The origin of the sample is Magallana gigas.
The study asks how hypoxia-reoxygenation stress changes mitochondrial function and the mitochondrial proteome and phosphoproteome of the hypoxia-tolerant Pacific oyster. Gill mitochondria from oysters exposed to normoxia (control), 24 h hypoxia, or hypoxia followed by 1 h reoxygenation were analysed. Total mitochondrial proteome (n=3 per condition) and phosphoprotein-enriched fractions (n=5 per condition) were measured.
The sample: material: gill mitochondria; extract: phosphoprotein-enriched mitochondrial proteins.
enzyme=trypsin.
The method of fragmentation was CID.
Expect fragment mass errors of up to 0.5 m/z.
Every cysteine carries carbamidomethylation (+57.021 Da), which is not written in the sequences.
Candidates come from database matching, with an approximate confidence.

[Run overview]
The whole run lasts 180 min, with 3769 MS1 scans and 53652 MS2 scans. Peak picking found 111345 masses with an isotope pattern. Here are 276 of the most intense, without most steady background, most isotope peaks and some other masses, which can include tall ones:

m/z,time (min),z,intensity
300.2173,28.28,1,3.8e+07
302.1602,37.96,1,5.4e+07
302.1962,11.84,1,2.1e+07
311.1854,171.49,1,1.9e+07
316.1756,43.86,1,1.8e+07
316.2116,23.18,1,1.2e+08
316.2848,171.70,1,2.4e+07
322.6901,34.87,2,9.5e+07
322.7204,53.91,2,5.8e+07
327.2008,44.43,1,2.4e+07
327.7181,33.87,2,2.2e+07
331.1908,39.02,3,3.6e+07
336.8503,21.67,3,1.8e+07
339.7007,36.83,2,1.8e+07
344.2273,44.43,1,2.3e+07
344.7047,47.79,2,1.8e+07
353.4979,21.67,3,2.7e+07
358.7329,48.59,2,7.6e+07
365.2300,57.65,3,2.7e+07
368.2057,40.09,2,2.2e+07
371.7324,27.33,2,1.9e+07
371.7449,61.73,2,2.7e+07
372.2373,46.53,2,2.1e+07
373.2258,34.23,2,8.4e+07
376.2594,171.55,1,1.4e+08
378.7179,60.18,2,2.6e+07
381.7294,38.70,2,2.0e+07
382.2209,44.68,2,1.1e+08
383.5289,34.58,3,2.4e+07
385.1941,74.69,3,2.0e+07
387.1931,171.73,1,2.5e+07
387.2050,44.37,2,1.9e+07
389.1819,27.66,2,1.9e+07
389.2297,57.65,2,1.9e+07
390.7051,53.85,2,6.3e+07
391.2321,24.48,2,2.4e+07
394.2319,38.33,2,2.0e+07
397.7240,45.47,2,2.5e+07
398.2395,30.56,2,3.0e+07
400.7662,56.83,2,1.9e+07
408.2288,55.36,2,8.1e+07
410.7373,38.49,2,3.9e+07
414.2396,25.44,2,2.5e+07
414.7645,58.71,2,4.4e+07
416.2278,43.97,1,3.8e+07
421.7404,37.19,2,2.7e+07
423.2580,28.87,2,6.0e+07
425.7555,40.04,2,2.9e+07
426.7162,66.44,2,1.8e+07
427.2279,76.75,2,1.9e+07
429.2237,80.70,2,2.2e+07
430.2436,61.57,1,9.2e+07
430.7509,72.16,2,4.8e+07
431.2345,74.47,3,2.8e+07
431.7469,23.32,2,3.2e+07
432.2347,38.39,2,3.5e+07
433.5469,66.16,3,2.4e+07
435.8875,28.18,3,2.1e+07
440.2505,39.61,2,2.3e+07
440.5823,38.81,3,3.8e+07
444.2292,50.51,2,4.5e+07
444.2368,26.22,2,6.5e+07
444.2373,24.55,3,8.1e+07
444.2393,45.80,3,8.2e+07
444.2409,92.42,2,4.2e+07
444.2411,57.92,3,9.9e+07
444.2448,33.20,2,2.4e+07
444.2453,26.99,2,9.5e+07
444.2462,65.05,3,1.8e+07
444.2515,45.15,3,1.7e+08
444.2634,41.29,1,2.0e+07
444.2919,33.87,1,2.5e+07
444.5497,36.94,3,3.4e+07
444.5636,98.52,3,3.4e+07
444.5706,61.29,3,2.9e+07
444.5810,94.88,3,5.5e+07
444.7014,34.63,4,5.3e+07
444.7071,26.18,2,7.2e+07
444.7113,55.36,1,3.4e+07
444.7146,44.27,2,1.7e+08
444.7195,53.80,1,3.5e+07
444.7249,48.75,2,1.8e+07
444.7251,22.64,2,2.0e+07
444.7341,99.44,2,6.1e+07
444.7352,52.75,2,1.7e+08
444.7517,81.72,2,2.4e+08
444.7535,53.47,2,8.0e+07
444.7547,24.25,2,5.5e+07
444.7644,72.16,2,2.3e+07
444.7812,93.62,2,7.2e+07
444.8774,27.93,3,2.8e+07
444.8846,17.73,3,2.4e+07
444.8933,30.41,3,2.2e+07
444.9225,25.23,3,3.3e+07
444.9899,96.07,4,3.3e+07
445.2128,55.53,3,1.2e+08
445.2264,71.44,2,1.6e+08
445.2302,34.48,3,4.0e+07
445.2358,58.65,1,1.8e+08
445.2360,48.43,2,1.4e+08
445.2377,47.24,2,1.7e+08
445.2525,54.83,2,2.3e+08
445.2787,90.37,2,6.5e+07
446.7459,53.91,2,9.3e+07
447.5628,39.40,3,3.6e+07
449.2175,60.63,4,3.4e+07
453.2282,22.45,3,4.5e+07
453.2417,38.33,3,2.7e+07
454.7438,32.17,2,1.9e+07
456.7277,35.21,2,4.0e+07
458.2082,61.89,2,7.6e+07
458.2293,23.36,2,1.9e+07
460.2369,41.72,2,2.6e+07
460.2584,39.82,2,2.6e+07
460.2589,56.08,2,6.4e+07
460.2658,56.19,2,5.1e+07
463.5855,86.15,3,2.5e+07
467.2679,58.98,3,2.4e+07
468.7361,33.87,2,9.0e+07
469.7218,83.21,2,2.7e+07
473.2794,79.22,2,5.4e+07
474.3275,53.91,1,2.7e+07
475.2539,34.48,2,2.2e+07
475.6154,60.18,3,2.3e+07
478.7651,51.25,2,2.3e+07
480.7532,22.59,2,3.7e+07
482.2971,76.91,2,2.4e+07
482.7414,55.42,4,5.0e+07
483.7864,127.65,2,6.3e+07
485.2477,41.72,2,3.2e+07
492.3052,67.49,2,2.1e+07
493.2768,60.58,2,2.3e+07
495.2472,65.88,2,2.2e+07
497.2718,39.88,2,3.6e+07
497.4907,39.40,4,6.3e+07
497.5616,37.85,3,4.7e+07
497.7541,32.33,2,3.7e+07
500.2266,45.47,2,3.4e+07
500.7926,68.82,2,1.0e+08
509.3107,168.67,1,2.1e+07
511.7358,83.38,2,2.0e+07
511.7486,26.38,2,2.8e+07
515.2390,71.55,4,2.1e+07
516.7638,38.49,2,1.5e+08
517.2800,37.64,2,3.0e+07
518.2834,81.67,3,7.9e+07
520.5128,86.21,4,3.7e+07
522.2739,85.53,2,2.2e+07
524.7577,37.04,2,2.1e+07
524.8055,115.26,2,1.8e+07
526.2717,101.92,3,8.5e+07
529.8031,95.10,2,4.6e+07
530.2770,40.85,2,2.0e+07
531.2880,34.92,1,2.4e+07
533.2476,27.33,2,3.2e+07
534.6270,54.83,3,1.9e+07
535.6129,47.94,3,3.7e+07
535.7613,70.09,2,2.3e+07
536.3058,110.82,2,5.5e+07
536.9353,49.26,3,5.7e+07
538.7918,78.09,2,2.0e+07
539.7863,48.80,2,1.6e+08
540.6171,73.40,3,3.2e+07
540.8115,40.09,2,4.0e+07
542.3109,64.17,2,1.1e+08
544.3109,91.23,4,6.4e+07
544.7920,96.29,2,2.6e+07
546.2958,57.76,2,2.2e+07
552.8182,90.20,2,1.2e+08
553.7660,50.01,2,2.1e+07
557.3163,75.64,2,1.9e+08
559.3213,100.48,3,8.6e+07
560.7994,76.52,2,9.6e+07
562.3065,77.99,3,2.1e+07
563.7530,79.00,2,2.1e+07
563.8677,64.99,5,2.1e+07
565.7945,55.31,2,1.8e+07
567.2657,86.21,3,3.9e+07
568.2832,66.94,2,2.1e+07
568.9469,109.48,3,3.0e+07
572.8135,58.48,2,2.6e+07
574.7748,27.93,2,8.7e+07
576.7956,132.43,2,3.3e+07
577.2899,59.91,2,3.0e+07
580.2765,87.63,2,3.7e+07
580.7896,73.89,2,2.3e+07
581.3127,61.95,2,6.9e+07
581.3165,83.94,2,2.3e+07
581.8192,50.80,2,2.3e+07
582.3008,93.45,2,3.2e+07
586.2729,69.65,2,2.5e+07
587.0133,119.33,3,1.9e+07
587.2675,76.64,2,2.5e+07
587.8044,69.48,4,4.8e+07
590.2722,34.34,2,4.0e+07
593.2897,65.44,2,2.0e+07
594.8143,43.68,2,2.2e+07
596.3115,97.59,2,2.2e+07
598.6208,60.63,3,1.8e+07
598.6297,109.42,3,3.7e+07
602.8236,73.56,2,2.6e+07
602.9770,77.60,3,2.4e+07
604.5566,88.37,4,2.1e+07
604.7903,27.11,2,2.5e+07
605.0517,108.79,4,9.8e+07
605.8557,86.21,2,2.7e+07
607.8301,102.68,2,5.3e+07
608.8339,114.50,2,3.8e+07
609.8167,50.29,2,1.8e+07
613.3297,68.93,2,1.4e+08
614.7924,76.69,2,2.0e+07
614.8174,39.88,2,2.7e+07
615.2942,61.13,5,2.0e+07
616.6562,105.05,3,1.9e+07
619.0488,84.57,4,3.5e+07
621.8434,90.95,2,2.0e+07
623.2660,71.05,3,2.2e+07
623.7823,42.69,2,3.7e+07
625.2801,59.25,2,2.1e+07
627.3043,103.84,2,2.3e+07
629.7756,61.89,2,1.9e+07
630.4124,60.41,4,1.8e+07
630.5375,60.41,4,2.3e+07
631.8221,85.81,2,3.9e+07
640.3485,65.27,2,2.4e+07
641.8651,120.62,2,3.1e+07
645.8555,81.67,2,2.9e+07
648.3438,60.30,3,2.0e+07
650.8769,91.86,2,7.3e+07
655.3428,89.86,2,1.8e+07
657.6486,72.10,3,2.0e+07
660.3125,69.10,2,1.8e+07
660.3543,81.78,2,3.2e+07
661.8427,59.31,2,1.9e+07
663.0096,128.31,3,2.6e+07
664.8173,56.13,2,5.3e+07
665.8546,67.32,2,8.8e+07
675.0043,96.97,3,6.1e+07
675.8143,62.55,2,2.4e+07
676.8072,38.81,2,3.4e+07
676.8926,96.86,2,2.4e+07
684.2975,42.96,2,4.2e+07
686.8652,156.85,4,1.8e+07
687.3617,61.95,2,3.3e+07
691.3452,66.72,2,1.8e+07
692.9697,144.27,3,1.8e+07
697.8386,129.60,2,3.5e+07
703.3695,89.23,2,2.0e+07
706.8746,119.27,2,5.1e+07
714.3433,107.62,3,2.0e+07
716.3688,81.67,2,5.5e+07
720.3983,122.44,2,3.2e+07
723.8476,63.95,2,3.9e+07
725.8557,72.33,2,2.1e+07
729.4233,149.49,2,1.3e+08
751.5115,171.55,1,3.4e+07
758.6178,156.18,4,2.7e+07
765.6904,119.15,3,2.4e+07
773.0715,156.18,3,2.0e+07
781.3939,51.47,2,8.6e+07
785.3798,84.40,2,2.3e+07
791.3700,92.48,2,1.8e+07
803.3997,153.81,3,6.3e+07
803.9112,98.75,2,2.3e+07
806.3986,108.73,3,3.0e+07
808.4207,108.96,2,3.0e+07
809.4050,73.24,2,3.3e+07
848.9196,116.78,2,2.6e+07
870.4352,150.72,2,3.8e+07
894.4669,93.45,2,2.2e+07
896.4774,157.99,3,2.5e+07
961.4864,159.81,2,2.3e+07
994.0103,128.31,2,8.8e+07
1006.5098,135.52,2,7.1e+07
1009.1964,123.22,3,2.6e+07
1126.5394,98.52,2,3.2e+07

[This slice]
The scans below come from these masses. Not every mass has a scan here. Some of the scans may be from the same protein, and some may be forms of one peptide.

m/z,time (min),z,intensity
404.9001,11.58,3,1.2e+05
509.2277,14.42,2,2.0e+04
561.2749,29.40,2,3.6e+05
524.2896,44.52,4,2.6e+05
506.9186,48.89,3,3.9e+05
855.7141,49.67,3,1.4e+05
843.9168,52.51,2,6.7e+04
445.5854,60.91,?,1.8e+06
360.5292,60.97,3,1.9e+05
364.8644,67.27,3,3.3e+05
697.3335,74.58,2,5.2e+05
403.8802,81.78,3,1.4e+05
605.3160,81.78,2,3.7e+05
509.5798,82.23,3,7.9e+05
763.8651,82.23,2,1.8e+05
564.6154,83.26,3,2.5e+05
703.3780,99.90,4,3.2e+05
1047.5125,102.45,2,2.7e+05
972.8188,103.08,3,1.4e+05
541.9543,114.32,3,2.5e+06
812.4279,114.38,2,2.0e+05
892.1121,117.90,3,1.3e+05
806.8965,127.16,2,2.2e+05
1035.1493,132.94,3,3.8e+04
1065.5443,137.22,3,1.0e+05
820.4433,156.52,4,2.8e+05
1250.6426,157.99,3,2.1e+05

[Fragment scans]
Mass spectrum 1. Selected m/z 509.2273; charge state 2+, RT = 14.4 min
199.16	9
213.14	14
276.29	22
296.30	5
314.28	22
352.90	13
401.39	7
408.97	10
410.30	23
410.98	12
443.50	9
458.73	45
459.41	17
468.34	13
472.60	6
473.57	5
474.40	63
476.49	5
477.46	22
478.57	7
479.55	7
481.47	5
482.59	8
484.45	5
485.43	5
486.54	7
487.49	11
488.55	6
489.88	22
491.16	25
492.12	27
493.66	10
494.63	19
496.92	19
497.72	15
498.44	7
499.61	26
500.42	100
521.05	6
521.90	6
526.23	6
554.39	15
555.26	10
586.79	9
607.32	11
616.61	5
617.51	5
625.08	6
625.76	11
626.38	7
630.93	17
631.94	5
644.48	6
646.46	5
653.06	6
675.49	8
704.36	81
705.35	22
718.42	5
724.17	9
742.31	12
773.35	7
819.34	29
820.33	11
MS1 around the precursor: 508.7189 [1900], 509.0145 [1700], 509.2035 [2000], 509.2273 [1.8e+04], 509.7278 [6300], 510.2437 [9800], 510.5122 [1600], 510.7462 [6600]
Call: TPDPDSETR
Match confidence: very high, 99%
Alternative assignments: none close
Protein: JmjC domain-containing protein (A0A8W8I7D1, Magallana gigas)
Interpreted peaks: 500.42 (parent-H2O++); 704.36 (y6); 458.73 (y8++); 819.34 (y7); 492.12 (y4); 410.30 (y7++); 276.29 (y2); 705.35 (y6 isotope); 314.28 (b3); 352.90 (y6++); 742.31 (b7); 607.32 (y5); 820.33 (y7 isotope); 199.16 (b2); 526.23 (b5)

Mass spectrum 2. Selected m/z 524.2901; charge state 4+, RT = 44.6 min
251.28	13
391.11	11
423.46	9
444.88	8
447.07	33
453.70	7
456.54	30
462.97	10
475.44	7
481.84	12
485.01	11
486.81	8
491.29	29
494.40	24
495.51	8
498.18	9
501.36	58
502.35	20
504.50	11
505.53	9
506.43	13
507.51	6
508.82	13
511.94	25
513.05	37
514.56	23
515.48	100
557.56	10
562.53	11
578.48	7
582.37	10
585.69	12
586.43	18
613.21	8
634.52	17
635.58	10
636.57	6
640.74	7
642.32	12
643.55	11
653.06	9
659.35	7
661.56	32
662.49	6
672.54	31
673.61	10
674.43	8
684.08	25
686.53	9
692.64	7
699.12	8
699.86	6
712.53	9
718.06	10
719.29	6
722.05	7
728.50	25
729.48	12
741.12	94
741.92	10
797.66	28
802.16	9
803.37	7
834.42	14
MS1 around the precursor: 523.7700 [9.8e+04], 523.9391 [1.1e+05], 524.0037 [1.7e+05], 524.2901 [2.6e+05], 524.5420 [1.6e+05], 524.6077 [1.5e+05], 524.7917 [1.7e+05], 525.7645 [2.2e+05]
Call: GHLKPLGSHQDPVGGIPVTGK
Match confidence: low, 45%
Alternative assignments: none close
Protein: JmjC domain-containing protein (A0A8W8I7D1, Magallana gigas), if the peptide is right
Interpreted peaks: 741.12 (b15++); 501.36 (y5); 797.66 (b16++); 684.08 (b13++); 728.50 (y8); 502.35 (y5 isotope); 634.52 (b12++); 729.48 (y8 isotope); 462.97 (y10++); 712.53 (b14++); 653.06 (y13++)

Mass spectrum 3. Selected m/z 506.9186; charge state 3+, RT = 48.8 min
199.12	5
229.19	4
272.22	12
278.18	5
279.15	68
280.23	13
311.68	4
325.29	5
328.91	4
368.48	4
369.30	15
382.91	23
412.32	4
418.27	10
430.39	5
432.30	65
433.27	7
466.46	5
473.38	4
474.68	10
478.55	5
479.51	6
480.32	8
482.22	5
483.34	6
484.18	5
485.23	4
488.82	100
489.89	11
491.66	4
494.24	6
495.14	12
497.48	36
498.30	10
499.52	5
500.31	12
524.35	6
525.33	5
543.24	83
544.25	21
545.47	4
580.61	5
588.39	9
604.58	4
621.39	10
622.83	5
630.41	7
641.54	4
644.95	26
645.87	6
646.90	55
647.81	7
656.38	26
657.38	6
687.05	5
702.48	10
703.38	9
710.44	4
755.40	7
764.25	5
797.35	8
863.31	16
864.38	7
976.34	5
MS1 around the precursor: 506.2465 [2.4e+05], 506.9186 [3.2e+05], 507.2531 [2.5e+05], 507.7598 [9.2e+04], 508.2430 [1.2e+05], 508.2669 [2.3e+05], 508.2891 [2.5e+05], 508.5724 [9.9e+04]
Call: VHHDCDVIPDAIK
Match confidence: very high, 99%
Alternative assignments: none close
Protein: Thymidine phosphorylase (A0A8W8J1Q4, Magallana gigas)
Interpreted peaks: 488.82 (b8++); 543.24 (y5); 432.30 (b7++); 656.38 (y6); 382.91 (b6++); 544.25 (y5 isotope); 863.31 (b7); 369.30 (y7-H2O++); 272.22 (y5++); 621.39 (b11-H2O++); 755.40 (y7); 630.41 (b11++); 864.38 (b7 isotope); 657.38 (y6 isotope); 976.34 (b8); 764.25 (b6); 710.44 (y12++)

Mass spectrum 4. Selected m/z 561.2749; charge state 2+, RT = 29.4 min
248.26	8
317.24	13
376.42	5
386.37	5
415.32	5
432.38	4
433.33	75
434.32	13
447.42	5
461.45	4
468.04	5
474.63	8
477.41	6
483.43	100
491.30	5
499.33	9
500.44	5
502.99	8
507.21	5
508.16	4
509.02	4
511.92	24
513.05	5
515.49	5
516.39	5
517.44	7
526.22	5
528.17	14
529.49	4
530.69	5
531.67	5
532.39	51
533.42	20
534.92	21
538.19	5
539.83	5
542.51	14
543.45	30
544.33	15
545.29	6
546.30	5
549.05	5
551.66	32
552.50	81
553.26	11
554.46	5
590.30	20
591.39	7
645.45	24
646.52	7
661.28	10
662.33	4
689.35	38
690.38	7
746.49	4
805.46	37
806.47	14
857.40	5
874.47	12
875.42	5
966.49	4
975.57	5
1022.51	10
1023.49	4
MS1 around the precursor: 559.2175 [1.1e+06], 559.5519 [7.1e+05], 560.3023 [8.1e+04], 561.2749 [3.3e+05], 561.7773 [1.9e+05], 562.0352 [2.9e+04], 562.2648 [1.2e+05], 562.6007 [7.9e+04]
Call: VGCCIVGQTK
Match confidence: very high, 99%
Alternative assignments: none close
Protein: Thymidine phosphorylase (A0A8W8J1Q4, Magallana gigas)
Interpreted peaks: 483.43 (y8++); 552.50 (parent-H2O++); 433.33 (y4); 532.39 (y5); 689.35 (b6); 805.46 (y7); 645.45 (y6); 511.92 (y9++); 590.30 (b5); 533.42 (y5 isotope); 806.47 (y7 isotope); 434.32 (y4 isotope); 317.24 (b3); 874.47 (b8); 1022.51 (y9); 248.26 (y2); 646.52 (y6 isotope); 690.38 (b6 isotope); 591.39 (b5 isotope); 415.32 (y4-H2O); 376.42 (y3); 857.40 (b8-NH3); 875.42 (b8 isotope); 975.57 (b9); 746.49 (b7); 1023.49 (y9 isotope)

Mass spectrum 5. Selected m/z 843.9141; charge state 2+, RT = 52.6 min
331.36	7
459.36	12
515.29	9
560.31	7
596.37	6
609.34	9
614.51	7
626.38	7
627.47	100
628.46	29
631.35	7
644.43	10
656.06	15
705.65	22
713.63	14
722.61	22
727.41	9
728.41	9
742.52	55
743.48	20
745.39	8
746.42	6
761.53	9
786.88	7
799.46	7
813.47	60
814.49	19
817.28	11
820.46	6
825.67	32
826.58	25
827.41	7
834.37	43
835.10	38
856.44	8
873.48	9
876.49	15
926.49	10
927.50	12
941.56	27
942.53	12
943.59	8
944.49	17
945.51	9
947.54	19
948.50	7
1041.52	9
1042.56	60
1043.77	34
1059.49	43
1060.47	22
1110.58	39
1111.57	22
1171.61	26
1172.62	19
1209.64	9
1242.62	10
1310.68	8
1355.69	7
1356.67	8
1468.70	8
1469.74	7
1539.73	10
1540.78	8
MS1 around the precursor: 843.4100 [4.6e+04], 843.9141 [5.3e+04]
Call: LESNAETQADPAQLAK picked at isotope +1
Match confidence: high, 90%
Alternative assignments: none close
Protein: General vesicular transport factor p115 (A0A8W8IZE3, Magallana gigas)
Interpreted peaks: 627.47 (y6); 813.47 (y8); 1042.56 (y10); 742.52 (y7); 1059.49 (b10); 834.37 (parent-H2O++); 628.46 (y6 isotope); 941.56 (y9); 1171.61 (y11); 1060.47 (b10 isotope); 722.61 (y14++); 743.48 (y7 isotope); 1172.62 (y11 isotope); 814.49 (y8 isotope); 944.49 (b9); 713.63 (y14-H2O++); 942.53 (y9 isotope); 927.50 (b9-NH3); 459.36 (y4); 926.49 (b9-H2O); 644.43 (b6); 1539.73 (b15); 1242.62 (y12); 515.29 (b5); 728.41 (b7-NH3); 873.48 (b8); 945.51 (b9 isotope); 1041.52 (b10-H2O); 609.34 (y6-H2O); 727.41 (b7-H2O); 1209.64 (b12-H2O); 1468.70 (b14); 1540.78 (b15 isotope); 745.39 (b7); 1356.67 (y13); 856.44 (b8-NH3); 786.88 (y15++); 1355.69 (b13); 1469.74 (b14 isotope); 626.38 (b6-H2O); 331.36 (y3)

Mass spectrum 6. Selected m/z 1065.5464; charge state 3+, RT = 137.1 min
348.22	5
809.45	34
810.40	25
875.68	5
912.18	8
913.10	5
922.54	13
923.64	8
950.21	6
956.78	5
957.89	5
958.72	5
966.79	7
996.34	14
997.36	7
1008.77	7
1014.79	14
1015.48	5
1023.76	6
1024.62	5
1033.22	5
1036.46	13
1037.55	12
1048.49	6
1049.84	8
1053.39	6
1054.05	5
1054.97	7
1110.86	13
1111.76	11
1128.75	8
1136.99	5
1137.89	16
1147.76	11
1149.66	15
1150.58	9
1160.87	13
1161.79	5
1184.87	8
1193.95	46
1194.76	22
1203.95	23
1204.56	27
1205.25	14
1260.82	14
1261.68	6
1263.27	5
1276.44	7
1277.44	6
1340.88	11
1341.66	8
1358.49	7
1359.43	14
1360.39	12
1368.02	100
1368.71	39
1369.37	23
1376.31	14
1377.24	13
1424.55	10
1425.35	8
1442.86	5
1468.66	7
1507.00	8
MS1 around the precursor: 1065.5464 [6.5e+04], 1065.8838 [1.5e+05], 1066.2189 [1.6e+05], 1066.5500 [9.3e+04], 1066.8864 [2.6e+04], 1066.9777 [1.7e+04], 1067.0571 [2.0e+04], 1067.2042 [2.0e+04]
Call: ALYLPETLSTEEQLKESIINLPETM(ox)TSK
Match confidence: high, 90%
Alternative assignments: none close
Protein: Mitochondrial proton/calcium exchanger protein (A0A8W8IU57, Magallana gigas)
Interpreted peaks: 1368.02 (y24++); 1193.95 (b21++); 809.45 (y7); 1204.56 (y21++); 1149.66 (y10); 1014.79 (b18-H2O++); 1036.46 (y9); 922.54 (y8); 1147.76 (y20++); 1424.55 (y25++); 1150.58 (y10 isotope); 1184.87 (b21-H2O++); 1023.76 (b18++); 348.22 (b3)

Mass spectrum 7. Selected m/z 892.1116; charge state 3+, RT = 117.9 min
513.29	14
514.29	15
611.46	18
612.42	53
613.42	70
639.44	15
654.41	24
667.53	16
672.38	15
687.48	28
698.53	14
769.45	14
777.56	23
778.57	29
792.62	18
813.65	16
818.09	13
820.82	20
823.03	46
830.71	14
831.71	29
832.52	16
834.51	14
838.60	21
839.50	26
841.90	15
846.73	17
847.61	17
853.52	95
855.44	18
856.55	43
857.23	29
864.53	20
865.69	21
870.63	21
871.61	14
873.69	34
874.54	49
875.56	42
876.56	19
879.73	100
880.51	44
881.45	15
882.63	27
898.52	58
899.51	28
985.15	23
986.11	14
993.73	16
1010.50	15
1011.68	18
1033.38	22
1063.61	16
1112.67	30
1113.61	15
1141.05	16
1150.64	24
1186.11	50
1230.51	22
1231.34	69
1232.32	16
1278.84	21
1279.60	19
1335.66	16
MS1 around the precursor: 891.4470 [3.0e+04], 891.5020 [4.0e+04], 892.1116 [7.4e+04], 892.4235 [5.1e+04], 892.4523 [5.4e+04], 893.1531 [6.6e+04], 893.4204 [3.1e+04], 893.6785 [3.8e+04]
Call: MDDVMIKQEGVDSLTIPELQAANR picked at isotope +1
Match confidence: high, 85%
Alternative assignments: none close
Protein: Mitochondrial proton/calcium exchanger protein (A0A8W8IU57, Magallana gigas)
Interpreted peaks: 613.42 (y11++); 898.52 (y8); 823.03 (b15-H2O++); 1112.67 (y10); 857.23 (y16++); 899.51 (y8 isotope); 654.41 (y6-H2O); 985.15 (y18++); 1011.68 (y9); 792.62 (y15++); 1113.61 (y10 isotope); 672.38 (y6)

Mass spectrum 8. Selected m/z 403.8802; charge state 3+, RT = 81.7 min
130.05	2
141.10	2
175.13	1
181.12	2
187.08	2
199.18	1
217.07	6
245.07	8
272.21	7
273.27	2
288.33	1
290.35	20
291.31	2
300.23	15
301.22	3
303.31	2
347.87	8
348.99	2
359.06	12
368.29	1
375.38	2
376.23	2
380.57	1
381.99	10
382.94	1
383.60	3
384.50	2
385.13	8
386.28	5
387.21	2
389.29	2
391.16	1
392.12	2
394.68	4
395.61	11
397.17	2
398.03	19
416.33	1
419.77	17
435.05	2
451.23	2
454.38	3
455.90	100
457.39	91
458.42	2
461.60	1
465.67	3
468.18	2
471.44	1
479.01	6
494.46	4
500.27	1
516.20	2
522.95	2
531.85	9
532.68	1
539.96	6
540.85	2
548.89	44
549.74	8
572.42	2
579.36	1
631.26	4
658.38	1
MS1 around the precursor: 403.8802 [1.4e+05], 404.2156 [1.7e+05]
Call: LWTDDYLRK
Match confidence: very high, 99%
Alternative assignments: none close
Protein: JmjC domain-containing protein (A0A8W8I7D1, Magallana gigas)
Interpreted peaks: 455.90 (y7++); 548.89 (y8++); 290.35 (y4++); 300.23 (b2); 347.87 (y5++); 272.21 (a2); 631.26 (b5); 454.38 (b7++)

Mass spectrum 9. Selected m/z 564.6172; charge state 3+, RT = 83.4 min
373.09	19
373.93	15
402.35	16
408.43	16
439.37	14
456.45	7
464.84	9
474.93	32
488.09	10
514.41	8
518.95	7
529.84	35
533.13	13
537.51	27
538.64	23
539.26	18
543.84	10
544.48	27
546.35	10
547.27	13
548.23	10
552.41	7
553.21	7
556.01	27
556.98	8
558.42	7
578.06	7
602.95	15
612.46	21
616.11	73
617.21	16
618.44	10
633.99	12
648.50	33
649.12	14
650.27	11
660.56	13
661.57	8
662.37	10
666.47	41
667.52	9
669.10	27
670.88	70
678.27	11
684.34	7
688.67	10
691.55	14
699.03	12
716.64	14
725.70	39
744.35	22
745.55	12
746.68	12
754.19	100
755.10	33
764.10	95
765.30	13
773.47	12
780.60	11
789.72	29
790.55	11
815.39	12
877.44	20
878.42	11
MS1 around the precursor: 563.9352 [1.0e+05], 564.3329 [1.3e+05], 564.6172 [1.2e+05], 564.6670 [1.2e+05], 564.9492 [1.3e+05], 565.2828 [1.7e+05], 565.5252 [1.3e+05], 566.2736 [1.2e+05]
Call: KFEDMIIAQGADPEK
Match confidence: high, 95%
Alternative assignments: none close
Protein: Thymidine phosphorylase (A0A8W8J1Q4, Magallana gigas)
Interpreted peaks: 764.10 (b6); 616.11 (y6); 529.84 (b9-H2O++); 474.93 (b8++); 744.35 (y7); 877.44 (b7); 373.09 (y3); 617.21 (y6 isotope); 408.43 (y8++); 602.95 (b11++); 439.37 (b7++); 660.56 (b12++); 745.55 (y7 isotope); 773.47 (b14++ or y14-H2O++); 815.39 (y8); 878.42 (b7 isotope); 488.09 (y4); 464.84 (y9++)

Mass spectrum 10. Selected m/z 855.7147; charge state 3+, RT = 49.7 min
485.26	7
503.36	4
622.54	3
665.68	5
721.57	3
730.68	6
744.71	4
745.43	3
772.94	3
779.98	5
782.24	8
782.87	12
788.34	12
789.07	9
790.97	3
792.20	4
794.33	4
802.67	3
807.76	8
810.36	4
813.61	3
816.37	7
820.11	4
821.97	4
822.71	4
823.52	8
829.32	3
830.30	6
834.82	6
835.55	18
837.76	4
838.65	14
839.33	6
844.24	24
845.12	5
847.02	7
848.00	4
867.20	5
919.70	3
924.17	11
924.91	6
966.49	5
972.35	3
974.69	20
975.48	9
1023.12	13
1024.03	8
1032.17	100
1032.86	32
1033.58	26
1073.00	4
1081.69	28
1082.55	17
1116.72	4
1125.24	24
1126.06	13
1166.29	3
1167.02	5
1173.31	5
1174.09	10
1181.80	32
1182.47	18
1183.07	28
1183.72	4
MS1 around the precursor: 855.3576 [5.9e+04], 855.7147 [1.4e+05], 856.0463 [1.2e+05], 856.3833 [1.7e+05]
Call: TTNSVDTNSSVENHIGDGDSSVDSK
Match confidence: very high, 99%
Alternative assignments: none close
Protein: Protein lap4 (CGI_10025025, K1QIL3, Magallana gigas)
Interpreted peaks: 1032.17 (y20++); 1181.80 (y23++); 1081.69 (y21++); 1125.24 (y22++); 974.69 (y19++); 1023.12 (y20-H2O++); 924.17 (y18++); 823.52 (y16++); 485.26 (b5-H2O); 779.98 (y15++); 966.49 (y10); 794.33 (y8); 503.36 (b5)

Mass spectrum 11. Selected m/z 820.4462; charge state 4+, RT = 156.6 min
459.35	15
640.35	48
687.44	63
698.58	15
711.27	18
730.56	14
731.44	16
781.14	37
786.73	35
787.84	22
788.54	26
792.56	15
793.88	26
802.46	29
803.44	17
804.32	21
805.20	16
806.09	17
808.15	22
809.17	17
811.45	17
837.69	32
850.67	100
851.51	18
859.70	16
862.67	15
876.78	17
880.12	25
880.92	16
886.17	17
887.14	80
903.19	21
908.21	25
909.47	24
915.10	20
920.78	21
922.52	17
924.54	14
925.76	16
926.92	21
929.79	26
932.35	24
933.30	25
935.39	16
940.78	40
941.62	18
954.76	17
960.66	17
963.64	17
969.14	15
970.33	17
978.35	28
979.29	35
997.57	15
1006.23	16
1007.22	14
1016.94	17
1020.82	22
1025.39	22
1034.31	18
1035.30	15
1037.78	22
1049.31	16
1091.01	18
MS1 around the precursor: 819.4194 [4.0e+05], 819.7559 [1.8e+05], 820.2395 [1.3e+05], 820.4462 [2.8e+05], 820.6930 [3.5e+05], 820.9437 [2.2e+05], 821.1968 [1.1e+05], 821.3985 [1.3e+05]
Call: none found

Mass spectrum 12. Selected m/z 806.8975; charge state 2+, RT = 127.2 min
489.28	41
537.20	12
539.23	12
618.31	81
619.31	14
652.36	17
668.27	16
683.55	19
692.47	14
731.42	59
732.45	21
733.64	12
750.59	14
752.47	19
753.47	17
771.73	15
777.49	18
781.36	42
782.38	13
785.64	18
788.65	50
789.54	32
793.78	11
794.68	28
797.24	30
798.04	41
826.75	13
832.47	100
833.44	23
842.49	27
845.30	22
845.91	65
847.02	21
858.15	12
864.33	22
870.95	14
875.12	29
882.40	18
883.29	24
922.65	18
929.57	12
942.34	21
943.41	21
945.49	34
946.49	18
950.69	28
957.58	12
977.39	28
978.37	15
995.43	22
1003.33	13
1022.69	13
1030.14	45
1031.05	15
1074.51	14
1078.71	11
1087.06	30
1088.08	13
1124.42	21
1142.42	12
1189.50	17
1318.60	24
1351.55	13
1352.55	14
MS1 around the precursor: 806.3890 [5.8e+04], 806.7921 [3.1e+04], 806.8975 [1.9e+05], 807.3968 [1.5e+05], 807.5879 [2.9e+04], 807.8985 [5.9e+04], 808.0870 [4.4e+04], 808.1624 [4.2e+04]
Call: FFEDELTLENLSR
Match confidence: very high, 99%
Alternative assignments: none close
Protein: Mitochondrial proton/calcium exchanger protein (A0A8W8IU57, Magallana gigas)
Interpreted peaks: 832.47 (y7); 618.31 (y5); 731.42 (y6); 781.36 (b6); 489.28 (y4); 798.04 (parent-H2O++); 945.49 (y8); 977.39 (b8-H2O); 1318.60 (y11); 833.44 (y7 isotope); 995.43 (b8); 864.33 (b7-H2O); 1124.42 (b9); 732.45 (y6 isotope); 882.40 (b7); 946.49 (y8 isotope); 1189.50 (y10); 668.27 (b5); 978.37 (b8-H2O isotope); 1074.51 (y9); 619.31 (y5 isotope); 1352.55 (b11 isotope); 1351.55 (b11); 782.38 (b6 isotope); 539.23 (b4)

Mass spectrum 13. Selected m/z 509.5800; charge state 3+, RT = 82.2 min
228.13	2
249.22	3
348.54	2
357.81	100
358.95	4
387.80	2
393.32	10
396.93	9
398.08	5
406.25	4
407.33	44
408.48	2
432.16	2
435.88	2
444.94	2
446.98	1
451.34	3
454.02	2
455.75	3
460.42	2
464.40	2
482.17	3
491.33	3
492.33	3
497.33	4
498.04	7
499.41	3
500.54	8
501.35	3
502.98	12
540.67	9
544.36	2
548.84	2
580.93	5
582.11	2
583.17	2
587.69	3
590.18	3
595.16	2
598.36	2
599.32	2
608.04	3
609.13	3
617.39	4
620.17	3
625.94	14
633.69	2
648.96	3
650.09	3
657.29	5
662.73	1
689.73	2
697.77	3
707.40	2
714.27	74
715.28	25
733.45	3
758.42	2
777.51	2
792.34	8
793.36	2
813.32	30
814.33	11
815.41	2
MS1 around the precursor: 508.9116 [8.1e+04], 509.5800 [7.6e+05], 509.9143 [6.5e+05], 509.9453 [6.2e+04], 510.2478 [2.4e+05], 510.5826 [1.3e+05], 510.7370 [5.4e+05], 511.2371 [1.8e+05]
Call: HCSLTDVPDDVLR
Match confidence: high, 95%
Alternative assignments: none close
Protein: Protein lap4 (CGI_10025025, K1QIL3, Magallana gigas)
Interpreted peaks: 357.81 (y6++ or b6++); 714.27 (y6 or b6); 407.33 (y7++ or b7++); 813.32 (y7 or b7); 498.04 (b4); 617.39 (y5)

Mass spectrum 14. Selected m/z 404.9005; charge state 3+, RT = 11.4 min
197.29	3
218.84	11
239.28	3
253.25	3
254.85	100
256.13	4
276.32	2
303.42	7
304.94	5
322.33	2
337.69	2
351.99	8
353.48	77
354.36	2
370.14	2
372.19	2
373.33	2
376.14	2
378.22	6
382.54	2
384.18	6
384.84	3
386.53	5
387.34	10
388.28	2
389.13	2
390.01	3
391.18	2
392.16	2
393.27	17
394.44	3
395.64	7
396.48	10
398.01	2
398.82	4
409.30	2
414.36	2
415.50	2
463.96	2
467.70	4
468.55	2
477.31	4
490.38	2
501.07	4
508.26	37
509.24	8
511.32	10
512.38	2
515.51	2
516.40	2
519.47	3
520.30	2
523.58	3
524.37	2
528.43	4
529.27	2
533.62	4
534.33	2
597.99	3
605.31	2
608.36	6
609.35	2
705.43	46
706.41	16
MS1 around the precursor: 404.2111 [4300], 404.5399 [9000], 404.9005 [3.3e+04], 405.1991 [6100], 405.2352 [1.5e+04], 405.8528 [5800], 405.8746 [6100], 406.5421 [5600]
Call: VRHDPPPPGLK
Match confidence: very high, 99%
Alternative assignments: none close
Protein: Protein lap4 (CGI_10025025, K1QIL3, Magallana gigas)
Interpreted peaks: 254.85 (b4++); 353.48 (y7++); 705.43 (y7); 508.26 (b4); 393.27 (b3); 706.41 (y7 isotope); 511.32 (y5); 509.24 (b4 isotope); 608.36 (y6); 394.44 (b3 isotope); 512.38 (y5 isotope); 605.31 (b5); 609.35 (y6 isotope)

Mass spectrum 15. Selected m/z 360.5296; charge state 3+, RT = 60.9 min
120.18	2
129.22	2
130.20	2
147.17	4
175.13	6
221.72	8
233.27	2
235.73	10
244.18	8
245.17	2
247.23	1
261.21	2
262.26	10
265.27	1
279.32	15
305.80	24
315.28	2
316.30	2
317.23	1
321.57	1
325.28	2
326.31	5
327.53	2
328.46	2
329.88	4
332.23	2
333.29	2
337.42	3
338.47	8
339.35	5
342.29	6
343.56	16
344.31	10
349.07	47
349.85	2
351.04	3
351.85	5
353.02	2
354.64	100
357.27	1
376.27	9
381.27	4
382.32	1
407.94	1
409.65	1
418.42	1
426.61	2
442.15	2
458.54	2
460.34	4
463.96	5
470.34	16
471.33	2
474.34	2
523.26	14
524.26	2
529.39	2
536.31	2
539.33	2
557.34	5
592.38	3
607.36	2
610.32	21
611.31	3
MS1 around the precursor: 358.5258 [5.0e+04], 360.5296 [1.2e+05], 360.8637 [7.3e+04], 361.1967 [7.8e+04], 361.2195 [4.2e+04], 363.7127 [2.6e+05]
Call: KDILSFNDK
Match confidence: very high, 99%
Alternative assignments: none close
Protein: Protein lap4 (CGI_10025025, K1QIL3, Magallana gigas)
Interpreted peaks: 354.64 (parent-H2O+++); 305.80 (y5++); 610.32 (y5); 470.34 (b4); 279.32 (b5++); 523.26 (y4); 262.26 (y2 or y4++); 235.73 (b4++); 376.27 (y3); 244.18 (b2); 557.34 (b5); 147.17 (y1); 611.31 (y5 isotope); 471.33 (b4 isotope); 120.18 (F immonium); 524.26 (y4 isotope)

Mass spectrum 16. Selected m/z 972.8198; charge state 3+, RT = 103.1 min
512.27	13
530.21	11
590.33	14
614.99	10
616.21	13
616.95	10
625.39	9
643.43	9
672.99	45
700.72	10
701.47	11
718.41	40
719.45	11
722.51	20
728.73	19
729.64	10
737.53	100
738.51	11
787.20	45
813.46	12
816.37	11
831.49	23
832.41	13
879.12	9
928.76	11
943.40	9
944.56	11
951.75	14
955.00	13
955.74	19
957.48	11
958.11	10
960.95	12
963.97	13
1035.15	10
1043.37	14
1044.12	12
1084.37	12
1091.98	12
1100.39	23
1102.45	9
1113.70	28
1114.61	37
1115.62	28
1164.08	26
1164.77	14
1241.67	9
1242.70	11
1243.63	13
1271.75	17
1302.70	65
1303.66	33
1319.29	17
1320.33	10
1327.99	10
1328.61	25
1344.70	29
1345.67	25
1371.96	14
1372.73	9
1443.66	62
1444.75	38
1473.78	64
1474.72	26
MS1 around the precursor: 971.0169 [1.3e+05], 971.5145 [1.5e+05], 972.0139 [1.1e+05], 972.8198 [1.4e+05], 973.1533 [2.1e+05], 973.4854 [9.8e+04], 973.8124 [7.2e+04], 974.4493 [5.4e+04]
Call: VVNSSEEDKENIVPSESEILQNTISR
Match confidence: high, 90%
Alternative assignments: none close
Protein: General vesicular transport factor p115 (A0A8W8IZE3, Magallana gigas)
Interpreted peaks: 737.53 (y13++); 1302.70 (y23++); 1473.78 (y13); 1443.66 (b13); 787.20 (y14++); 672.99 (b12++); 718.41 (y6); 1444.75 (b13 isotope); 1344.70 (b12); 1164.08 (b21++); 1474.72 (y13 isotope); 1345.67 (b12 isotope); 831.49 (y7); 722.51 (b13++); 1319.29 (b24-H2O++); 1271.75 (b23++ or y11-H2O); 1371.96 (b25++); 590.33 (y5); 832.41 (y7 isotope); 616.21 (b11++ or b6); 813.46 (y7-H2O); 719.45 (y6 isotope); 944.56 (y8); 879.12 (b16++)

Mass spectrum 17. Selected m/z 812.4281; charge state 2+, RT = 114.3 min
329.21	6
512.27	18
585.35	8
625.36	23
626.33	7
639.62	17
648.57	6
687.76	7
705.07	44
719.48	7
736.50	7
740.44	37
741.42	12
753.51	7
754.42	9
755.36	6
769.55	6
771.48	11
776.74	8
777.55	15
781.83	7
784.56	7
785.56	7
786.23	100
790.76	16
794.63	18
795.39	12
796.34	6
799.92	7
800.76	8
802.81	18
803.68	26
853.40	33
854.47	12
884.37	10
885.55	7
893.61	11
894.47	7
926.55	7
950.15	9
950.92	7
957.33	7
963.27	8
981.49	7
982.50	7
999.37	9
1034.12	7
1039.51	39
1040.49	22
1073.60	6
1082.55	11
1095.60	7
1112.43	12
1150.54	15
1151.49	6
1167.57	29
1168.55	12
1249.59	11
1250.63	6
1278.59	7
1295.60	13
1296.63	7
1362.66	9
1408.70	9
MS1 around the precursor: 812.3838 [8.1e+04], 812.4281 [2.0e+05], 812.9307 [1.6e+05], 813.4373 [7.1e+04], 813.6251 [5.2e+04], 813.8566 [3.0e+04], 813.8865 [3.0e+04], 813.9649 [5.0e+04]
Call: SQLQQWLDLHLDK
Match confidence: very high, 99%
Alternative assignments: none close
Protein: Mitochondrial proton/calcium exchanger protein (A0A8W8IU57, Magallana gigas)
Interpreted peaks: 705.07 (y11++); 1039.51 (y8); 740.44 (y6); 853.40 (y7); 1167.57 (y9); 803.68 (parent-H2O++); 625.36 (y5); 1040.49 (y8 isotope); 512.27 (y4); 1150.54 (y9-NH3); 1295.60 (y10); 854.47 (y7 isotope); 741.42 (y6 isotope); 1112.43 (b9); 1168.55 (y9 isotope); 771.48 (b6); 1249.59 (b10); 884.37 (b7); 1408.70 (y11); 999.37 (b8); 1362.66 (b11); 585.35 (b5); 626.33 (y5 isotope); 1296.63 (y10 isotope); 981.49 (b8-H2O); 1278.59 (y10-NH3); 885.55 (b7 isotope); 1095.60 (b9-NH3); 1250.63 (b10 isotope); 329.21 (b3); 1151.49 (y9-NH3 isotope)

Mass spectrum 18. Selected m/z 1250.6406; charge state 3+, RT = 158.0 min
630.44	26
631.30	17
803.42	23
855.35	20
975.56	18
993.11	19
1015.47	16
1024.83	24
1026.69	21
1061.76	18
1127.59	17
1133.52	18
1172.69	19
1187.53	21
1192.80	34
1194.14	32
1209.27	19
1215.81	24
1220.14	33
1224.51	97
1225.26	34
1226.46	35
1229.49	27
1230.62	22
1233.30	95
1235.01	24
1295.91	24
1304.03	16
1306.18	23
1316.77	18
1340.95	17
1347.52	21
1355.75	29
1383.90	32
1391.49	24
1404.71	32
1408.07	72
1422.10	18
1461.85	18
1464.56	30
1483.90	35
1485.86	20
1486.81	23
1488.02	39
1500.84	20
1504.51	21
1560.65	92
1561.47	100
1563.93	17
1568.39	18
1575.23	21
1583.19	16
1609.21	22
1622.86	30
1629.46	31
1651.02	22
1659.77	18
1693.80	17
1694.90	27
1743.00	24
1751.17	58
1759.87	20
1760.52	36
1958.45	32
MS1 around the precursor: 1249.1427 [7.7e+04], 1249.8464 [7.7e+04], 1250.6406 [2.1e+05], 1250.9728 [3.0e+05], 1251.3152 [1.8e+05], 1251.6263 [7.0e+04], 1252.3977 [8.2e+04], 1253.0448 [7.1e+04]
Call: LGFLPQEIGNCESLTELILTEN(deam)YLEELPSTIGR
Match confidence: very low, 20%
Alternative assignments: LGFLPQEIGNCESLTELILTENYLEELPSTIGR picked at isotope +1 [very low, 10%]
Either deamidation, or the instrument picked a heavier isotope.
Protein: Protein lap4 (CGI_10025025, K1QIL3, Magallana gigas), if the peptide is right
Interpreted peaks (top candidate): 1560.65 (b27++); 1751.17 (b31-H2O++); 1622.86 (y14); 1229.49 (b11); 630.44 (y6); 1230.62 (b11 isotope); 1609.21 (b28++); 1504.51 (b26++); 1759.87 (b31++); 1659.77 (b15)

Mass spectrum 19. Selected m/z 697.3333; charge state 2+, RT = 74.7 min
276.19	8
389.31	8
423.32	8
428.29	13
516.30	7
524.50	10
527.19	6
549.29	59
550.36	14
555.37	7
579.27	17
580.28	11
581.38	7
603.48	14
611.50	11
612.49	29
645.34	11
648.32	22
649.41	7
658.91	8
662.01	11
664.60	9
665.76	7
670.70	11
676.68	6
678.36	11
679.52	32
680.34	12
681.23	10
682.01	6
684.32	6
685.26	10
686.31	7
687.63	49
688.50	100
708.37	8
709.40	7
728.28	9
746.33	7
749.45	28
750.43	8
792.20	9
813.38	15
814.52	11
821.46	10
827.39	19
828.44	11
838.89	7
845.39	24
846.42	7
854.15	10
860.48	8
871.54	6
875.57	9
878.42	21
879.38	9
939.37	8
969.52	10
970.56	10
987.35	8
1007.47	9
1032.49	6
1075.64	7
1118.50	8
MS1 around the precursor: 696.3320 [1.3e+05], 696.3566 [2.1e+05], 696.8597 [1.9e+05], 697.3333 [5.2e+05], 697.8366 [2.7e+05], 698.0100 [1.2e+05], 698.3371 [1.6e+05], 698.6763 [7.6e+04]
Call: GLTDEETVCLTR
Match confidence: very high, 99%
Alternative assignments: none close
Protein: Thymidine phosphorylase (A0A8W8J1Q4, Magallana gigas)
Interpreted peaks: 688.50 (parent-H2O++); 549.29 (y4); 612.49 (y10++); 749.45 (y6); 845.39 (b8); 648.32 (y5); 878.42 (y7); 827.39 (b8-H2O); 550.36 (y4 isotope); 828.44 (b8-H2O isotope); 645.34 (b6); 1007.47 (y8); 728.28 (b7-H2O); 879.38 (y7 isotope); 389.31 (y3); 1118.50 (b10); 276.19 (y2); 750.43 (y6 isotope); 860.48 (y7-H2O); 987.35 (b9-H2O); 746.33 (b7); 846.42 (b8 isotope); 516.30 (b5); 649.41 (y5 isotope)

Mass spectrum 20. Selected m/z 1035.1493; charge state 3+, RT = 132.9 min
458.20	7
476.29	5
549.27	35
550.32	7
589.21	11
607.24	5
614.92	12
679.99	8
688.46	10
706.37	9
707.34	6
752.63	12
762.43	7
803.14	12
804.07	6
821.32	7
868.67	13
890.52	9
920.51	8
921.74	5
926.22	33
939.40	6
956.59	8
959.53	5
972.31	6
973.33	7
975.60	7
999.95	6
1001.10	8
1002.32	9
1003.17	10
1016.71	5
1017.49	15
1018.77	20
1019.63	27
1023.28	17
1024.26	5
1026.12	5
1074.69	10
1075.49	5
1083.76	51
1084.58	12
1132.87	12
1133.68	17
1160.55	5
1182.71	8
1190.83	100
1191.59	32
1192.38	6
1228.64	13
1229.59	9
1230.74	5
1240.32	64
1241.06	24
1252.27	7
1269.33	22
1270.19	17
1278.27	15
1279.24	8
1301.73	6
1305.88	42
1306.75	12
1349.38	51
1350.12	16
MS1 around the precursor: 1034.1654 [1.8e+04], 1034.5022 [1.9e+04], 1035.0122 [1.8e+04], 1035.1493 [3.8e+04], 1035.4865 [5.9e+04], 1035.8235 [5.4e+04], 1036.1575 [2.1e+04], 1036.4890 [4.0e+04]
Call: EGGYSMVDVESVDMTKFPQLQNVPYNR
Match confidence: very high, 99%
Alternative assignments: none close
Protein: JmjC domain-containing protein (A0A8W8I7D1, Magallana gigas)
Interpreted peaks: 1190.83 (y20++); 1240.32 (y21++); 1349.38 (y23++); 1083.76 (y18++); 1305.88 (y22++); 549.27 (y4); 926.22 (y15++); 1269.33 (b23-H2O++); 1278.27 (b23++); 868.67 (y14++); 1228.64 (y10 or b22++); 752.63 (y12++); 614.92 (y10++); 803.14 (y13++); 688.46 (y11++); 1074.69 (y18-H2O++); 890.52 (y7); 706.37 (b7-H2O); 920.51 (b9-H2O); 550.32 (y4 isotope); 762.43 (y6); 975.60 (y16++); 973.33 (y25+++); 707.34 (b7-H2O isotope); 607.24 (b6-H2O); 476.29 (b5-H2O)

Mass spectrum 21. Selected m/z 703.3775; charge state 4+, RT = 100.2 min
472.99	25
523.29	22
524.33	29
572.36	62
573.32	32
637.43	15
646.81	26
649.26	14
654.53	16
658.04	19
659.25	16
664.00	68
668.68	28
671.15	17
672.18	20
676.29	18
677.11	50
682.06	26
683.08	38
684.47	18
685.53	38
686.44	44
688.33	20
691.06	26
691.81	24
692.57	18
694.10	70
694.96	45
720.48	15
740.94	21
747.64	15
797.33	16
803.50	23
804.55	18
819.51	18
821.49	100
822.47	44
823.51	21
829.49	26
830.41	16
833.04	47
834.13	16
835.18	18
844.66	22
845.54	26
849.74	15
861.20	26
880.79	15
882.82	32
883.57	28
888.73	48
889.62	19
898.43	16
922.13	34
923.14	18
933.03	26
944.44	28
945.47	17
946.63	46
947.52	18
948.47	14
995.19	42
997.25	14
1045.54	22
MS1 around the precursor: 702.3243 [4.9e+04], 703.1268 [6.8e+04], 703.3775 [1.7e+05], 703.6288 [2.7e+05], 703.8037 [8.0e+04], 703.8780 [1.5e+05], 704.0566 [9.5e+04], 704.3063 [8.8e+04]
Call: VPEVVPVTPPPVEEPVVSEEQPATGVK picked at isotope +1
Match confidence: high, 90%
Alternative assignments: none close
Protein: Mitochondrial proton/calcium exchanger protein (A0A8W8IU57, Magallana gigas)
Interpreted peaks: 821.49 (b8); 572.36 (y6); 946.63 (y18++); 822.47 (b8 isotope); 995.19 (y19++); 882.82 (b17++); 524.33 (b5); 829.49 (y8); 803.50 (b8-H2O); 1045.54 (y10); 671.15 (y13++ or b13++); 830.41 (y8 isotope); 720.48 (b7); 849.74 (y16++)

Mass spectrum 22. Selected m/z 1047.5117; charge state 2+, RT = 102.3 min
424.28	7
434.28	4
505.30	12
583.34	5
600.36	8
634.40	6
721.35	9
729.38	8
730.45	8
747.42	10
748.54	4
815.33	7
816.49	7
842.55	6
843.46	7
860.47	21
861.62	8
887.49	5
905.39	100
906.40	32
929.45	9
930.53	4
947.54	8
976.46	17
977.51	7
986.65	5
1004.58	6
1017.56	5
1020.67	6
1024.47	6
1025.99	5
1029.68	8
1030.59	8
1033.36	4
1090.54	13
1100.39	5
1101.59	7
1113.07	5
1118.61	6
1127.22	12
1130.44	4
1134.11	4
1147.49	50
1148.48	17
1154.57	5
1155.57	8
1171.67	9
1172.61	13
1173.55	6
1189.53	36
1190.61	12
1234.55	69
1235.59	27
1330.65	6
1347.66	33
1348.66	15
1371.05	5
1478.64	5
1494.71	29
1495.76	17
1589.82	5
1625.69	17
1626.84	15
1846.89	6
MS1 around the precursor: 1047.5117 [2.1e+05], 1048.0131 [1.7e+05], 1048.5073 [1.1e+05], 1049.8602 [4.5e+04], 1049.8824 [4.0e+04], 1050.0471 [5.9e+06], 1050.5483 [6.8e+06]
Call: LGGQLMFLSGNAPSSEAGETK
Match confidence: very high, 99%
Alternative assignments: none close
Protein: Thymidine phosphorylase (A0A8W8J1Q4, Magallana gigas)
Interpreted peaks: 905.39 (y9); 1234.55 (y13); 1147.49 (y12); 1189.53 (b12); 1347.66 (y14); 906.40 (y9 isotope); 1494.71 (y15); 1235.59 (y13 isotope); 860.47 (b8); 976.46 (y10); 1148.48 (y12 isotope); 1625.69 (y16); 1495.76 (y15 isotope); 1626.84 (y16 isotope); 1348.66 (y14 isotope); 1172.61 (b12-NH3); 1090.54 (y11); 1190.61 (b12 isotope); 505.30 (y5); 747.42 (b7); 929.45 (b9-H2O); 1171.67 (b12-H2O); 721.35 (y7); 947.54 (b9); 600.36 (b6); 730.45 (b7-NH3); 729.38 (b7-H2O); 861.62 (b8 isotope); 977.51 (y10 isotope); 1101.59 (b11-NH3); 843.46 (b8-NH3); 1173.55 (b12-NH3 isotope); 842.55 (b8-H2O); 634.40 (y6); 1118.61 (b11); 1004.58 (b10); 1846.89 (b19); 1330.65 (y14-NH3); 887.49 (y9-H2O); 1589.82 (b16); 986.65 (b10-H2O); 583.34 (b6-NH3); 748.54 (b7 isotope); 1130.44 (y12-NH3); 434.28 (y4)

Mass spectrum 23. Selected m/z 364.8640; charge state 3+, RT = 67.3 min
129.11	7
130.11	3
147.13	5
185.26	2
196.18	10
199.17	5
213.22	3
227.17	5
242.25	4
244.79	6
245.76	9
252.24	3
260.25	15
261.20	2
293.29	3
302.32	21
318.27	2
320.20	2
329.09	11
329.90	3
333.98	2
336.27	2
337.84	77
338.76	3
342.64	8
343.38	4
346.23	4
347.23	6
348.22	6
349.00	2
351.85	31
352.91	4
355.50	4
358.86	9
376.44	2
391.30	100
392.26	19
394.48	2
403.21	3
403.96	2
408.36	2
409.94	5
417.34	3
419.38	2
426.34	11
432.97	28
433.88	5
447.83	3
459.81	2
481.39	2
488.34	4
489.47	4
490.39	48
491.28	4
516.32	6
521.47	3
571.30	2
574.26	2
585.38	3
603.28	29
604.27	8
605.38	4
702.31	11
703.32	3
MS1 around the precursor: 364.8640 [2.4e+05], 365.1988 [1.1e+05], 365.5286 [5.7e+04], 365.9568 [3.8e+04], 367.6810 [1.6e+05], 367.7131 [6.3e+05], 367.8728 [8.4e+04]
Call: LKMDDVMIK
Match confidence: very high, 99%
Alternative assignments: none close
Protein: Mitochondrial proton/calcium exchanger protein (A0A8W8IU57, Magallana gigas)
Interpreted peaks: 391.30 (y3); 490.39 (y4 or y8++); 351.85 (b6++); 603.28 (b5); 302.32 (b5++); 392.26 (y3 isotope); 260.25 (y2); 426.34 (y7++); 702.31 (b6); 196.18 (y3++); 358.86 (parent-H2O+++); 245.76 (y4++); 604.27 (b5 isotope); 129.11 (y1-H2O); 244.79 (b4++); 147.13 (y1); 488.34 (b4); 703.32 (b6 isotope)

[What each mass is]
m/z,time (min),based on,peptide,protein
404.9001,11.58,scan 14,VRHDPPPPGLK,Protein lap4 (K1QIL3)
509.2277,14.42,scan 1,TPDPDSETR,JmjC domain-containing protein (A0A8W8I7D1)
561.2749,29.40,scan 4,VGCCIVGQTK,Thymidine phosphorylase (A0A8W8J1Q4)
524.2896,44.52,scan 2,GHLKPLGSHQDPVGGIPVTGK (only a guess),"JmjC domain-containing protein (A0A8W8I7D1), if the peptide is right"
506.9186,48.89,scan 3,VHHDCDVIPDAIK,Thymidine phosphorylase (A0A8W8J1Q4)
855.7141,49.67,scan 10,TTNSVDTNSSVENHIGDGDSSVDSK,Protein lap4 (K1QIL3)
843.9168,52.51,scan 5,LESNAETQADPAQLAK picked at isotope +1,General vesicular transport factor p115 (A0A8W8IZE3)
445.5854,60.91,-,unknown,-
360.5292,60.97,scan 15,KDILSFNDK,Protein lap4 (K1QIL3)
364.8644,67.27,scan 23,LKMDDVMIK,Mitochondrial proton/calcium exchanger protein (A0A8W8IU57)
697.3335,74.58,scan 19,GLTDEETVCLTR,Thymidine phosphorylase (A0A8W8J1Q4)
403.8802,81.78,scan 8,LWTDDYLRK,JmjC domain-containing protein (A0A8W8I7D1)
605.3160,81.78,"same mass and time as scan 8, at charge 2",LWTDDYLRK,JmjC domain-containing protein (A0A8W8I7D1)
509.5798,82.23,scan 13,HCSLTDVPDDVLR,Protein lap4 (K1QIL3)
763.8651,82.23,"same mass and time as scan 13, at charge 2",HCSLTDVPDDVLR,Protein lap4 (K1QIL3)
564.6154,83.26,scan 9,KFEDMIIAQGADPEK,Thymidine phosphorylase (A0A8W8J1Q4)
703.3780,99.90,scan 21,VPEVVPVTPPPVEEPVVSEEQPATGVK picked at isotope +1,Mitochondrial proton/calcium exchanger protein (A0A8W8IU57)
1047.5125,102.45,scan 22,LGGQLMFLSGNAPSSEAGETK,Thymidine phosphorylase (A0A8W8J1Q4)
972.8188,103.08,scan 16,VVNSSEEDKENIVPSESEILQNTISR,General vesicular transport factor p115 (A0A8W8IZE3)
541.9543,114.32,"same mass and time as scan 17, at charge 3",SQLQQWLDLHLDK,Mitochondrial proton/calcium exchanger protein (A0A8W8IU57)
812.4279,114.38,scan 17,SQLQQWLDLHLDK,Mitochondrial proton/calcium exchanger protein (A0A8W8IU57)
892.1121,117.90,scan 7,MDDVMIKQEGVDSLTIPELQAANR picked at isotope +1,Mitochondrial proton/calcium exchanger protein (A0A8W8IU57)
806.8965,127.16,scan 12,FFEDELTLENLSR,Mitochondrial proton/calcium exchanger protein (A0A8W8IU57)
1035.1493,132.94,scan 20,EGGYSMVDVESVDMTKFPQLQNVPYNR,JmjC domain-containing protein (A0A8W8I7D1)
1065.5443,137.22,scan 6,ALYLPETLSTEEQLKESIINLPETM(ox)TSK,Mitochondrial proton/calcium exchanger protein (A0A8W8IU57)
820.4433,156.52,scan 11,unknown,-
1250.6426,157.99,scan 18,LGFLPQEIGNCESLTELILTEN(deam)YLEELPSTIGR (only a guess),"Protein lap4 (K1QIL3), if the peptide is right"

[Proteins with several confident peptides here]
- Scans 1, 8 and 20: 3 peptides of JmjC domain-containing protein (A0A8W8I7D1, Magallana gigas). These scans cover residues 110-118, 239-265 and 327-335 of its 489 residues. Scan 2 may belong here too.
- Scans 3, 4, 9, 19 and 22: 5 peptides of Thymidine phosphorylase (A0A8W8J1Q4, Magallana gigas). These scans cover residues 52-63, 151-160, 280-300, 313-327 and 410-422 of its 448 residues.
- Scans 5 and 16: 2 peptides of General vesicular transport factor p115 (A0A8W8IZE3, Magallana gigas). These scans cover residues 764-789 and 829-844 of its 944 residues.
- Scans 6, 7, 12, 17, 21 and 23: 6 peptides of Mitochondrial proton/calcium exchanger protein (A0A8W8IU57, Magallana gigas). These scans cover residues 316-328, 360-385, 401-413, 425-452 and 477-503 of its 879 residues.
- Scans 10, 13, 14 and 15: 4 peptides of Protein lap4 (CGI_10025025, K1QIL3, Magallana gigas). These scans cover residues 22-34, 1172-1196, 1286-1296 and 1565-1573 of its 1780 residues. Scan 18 may belong here too.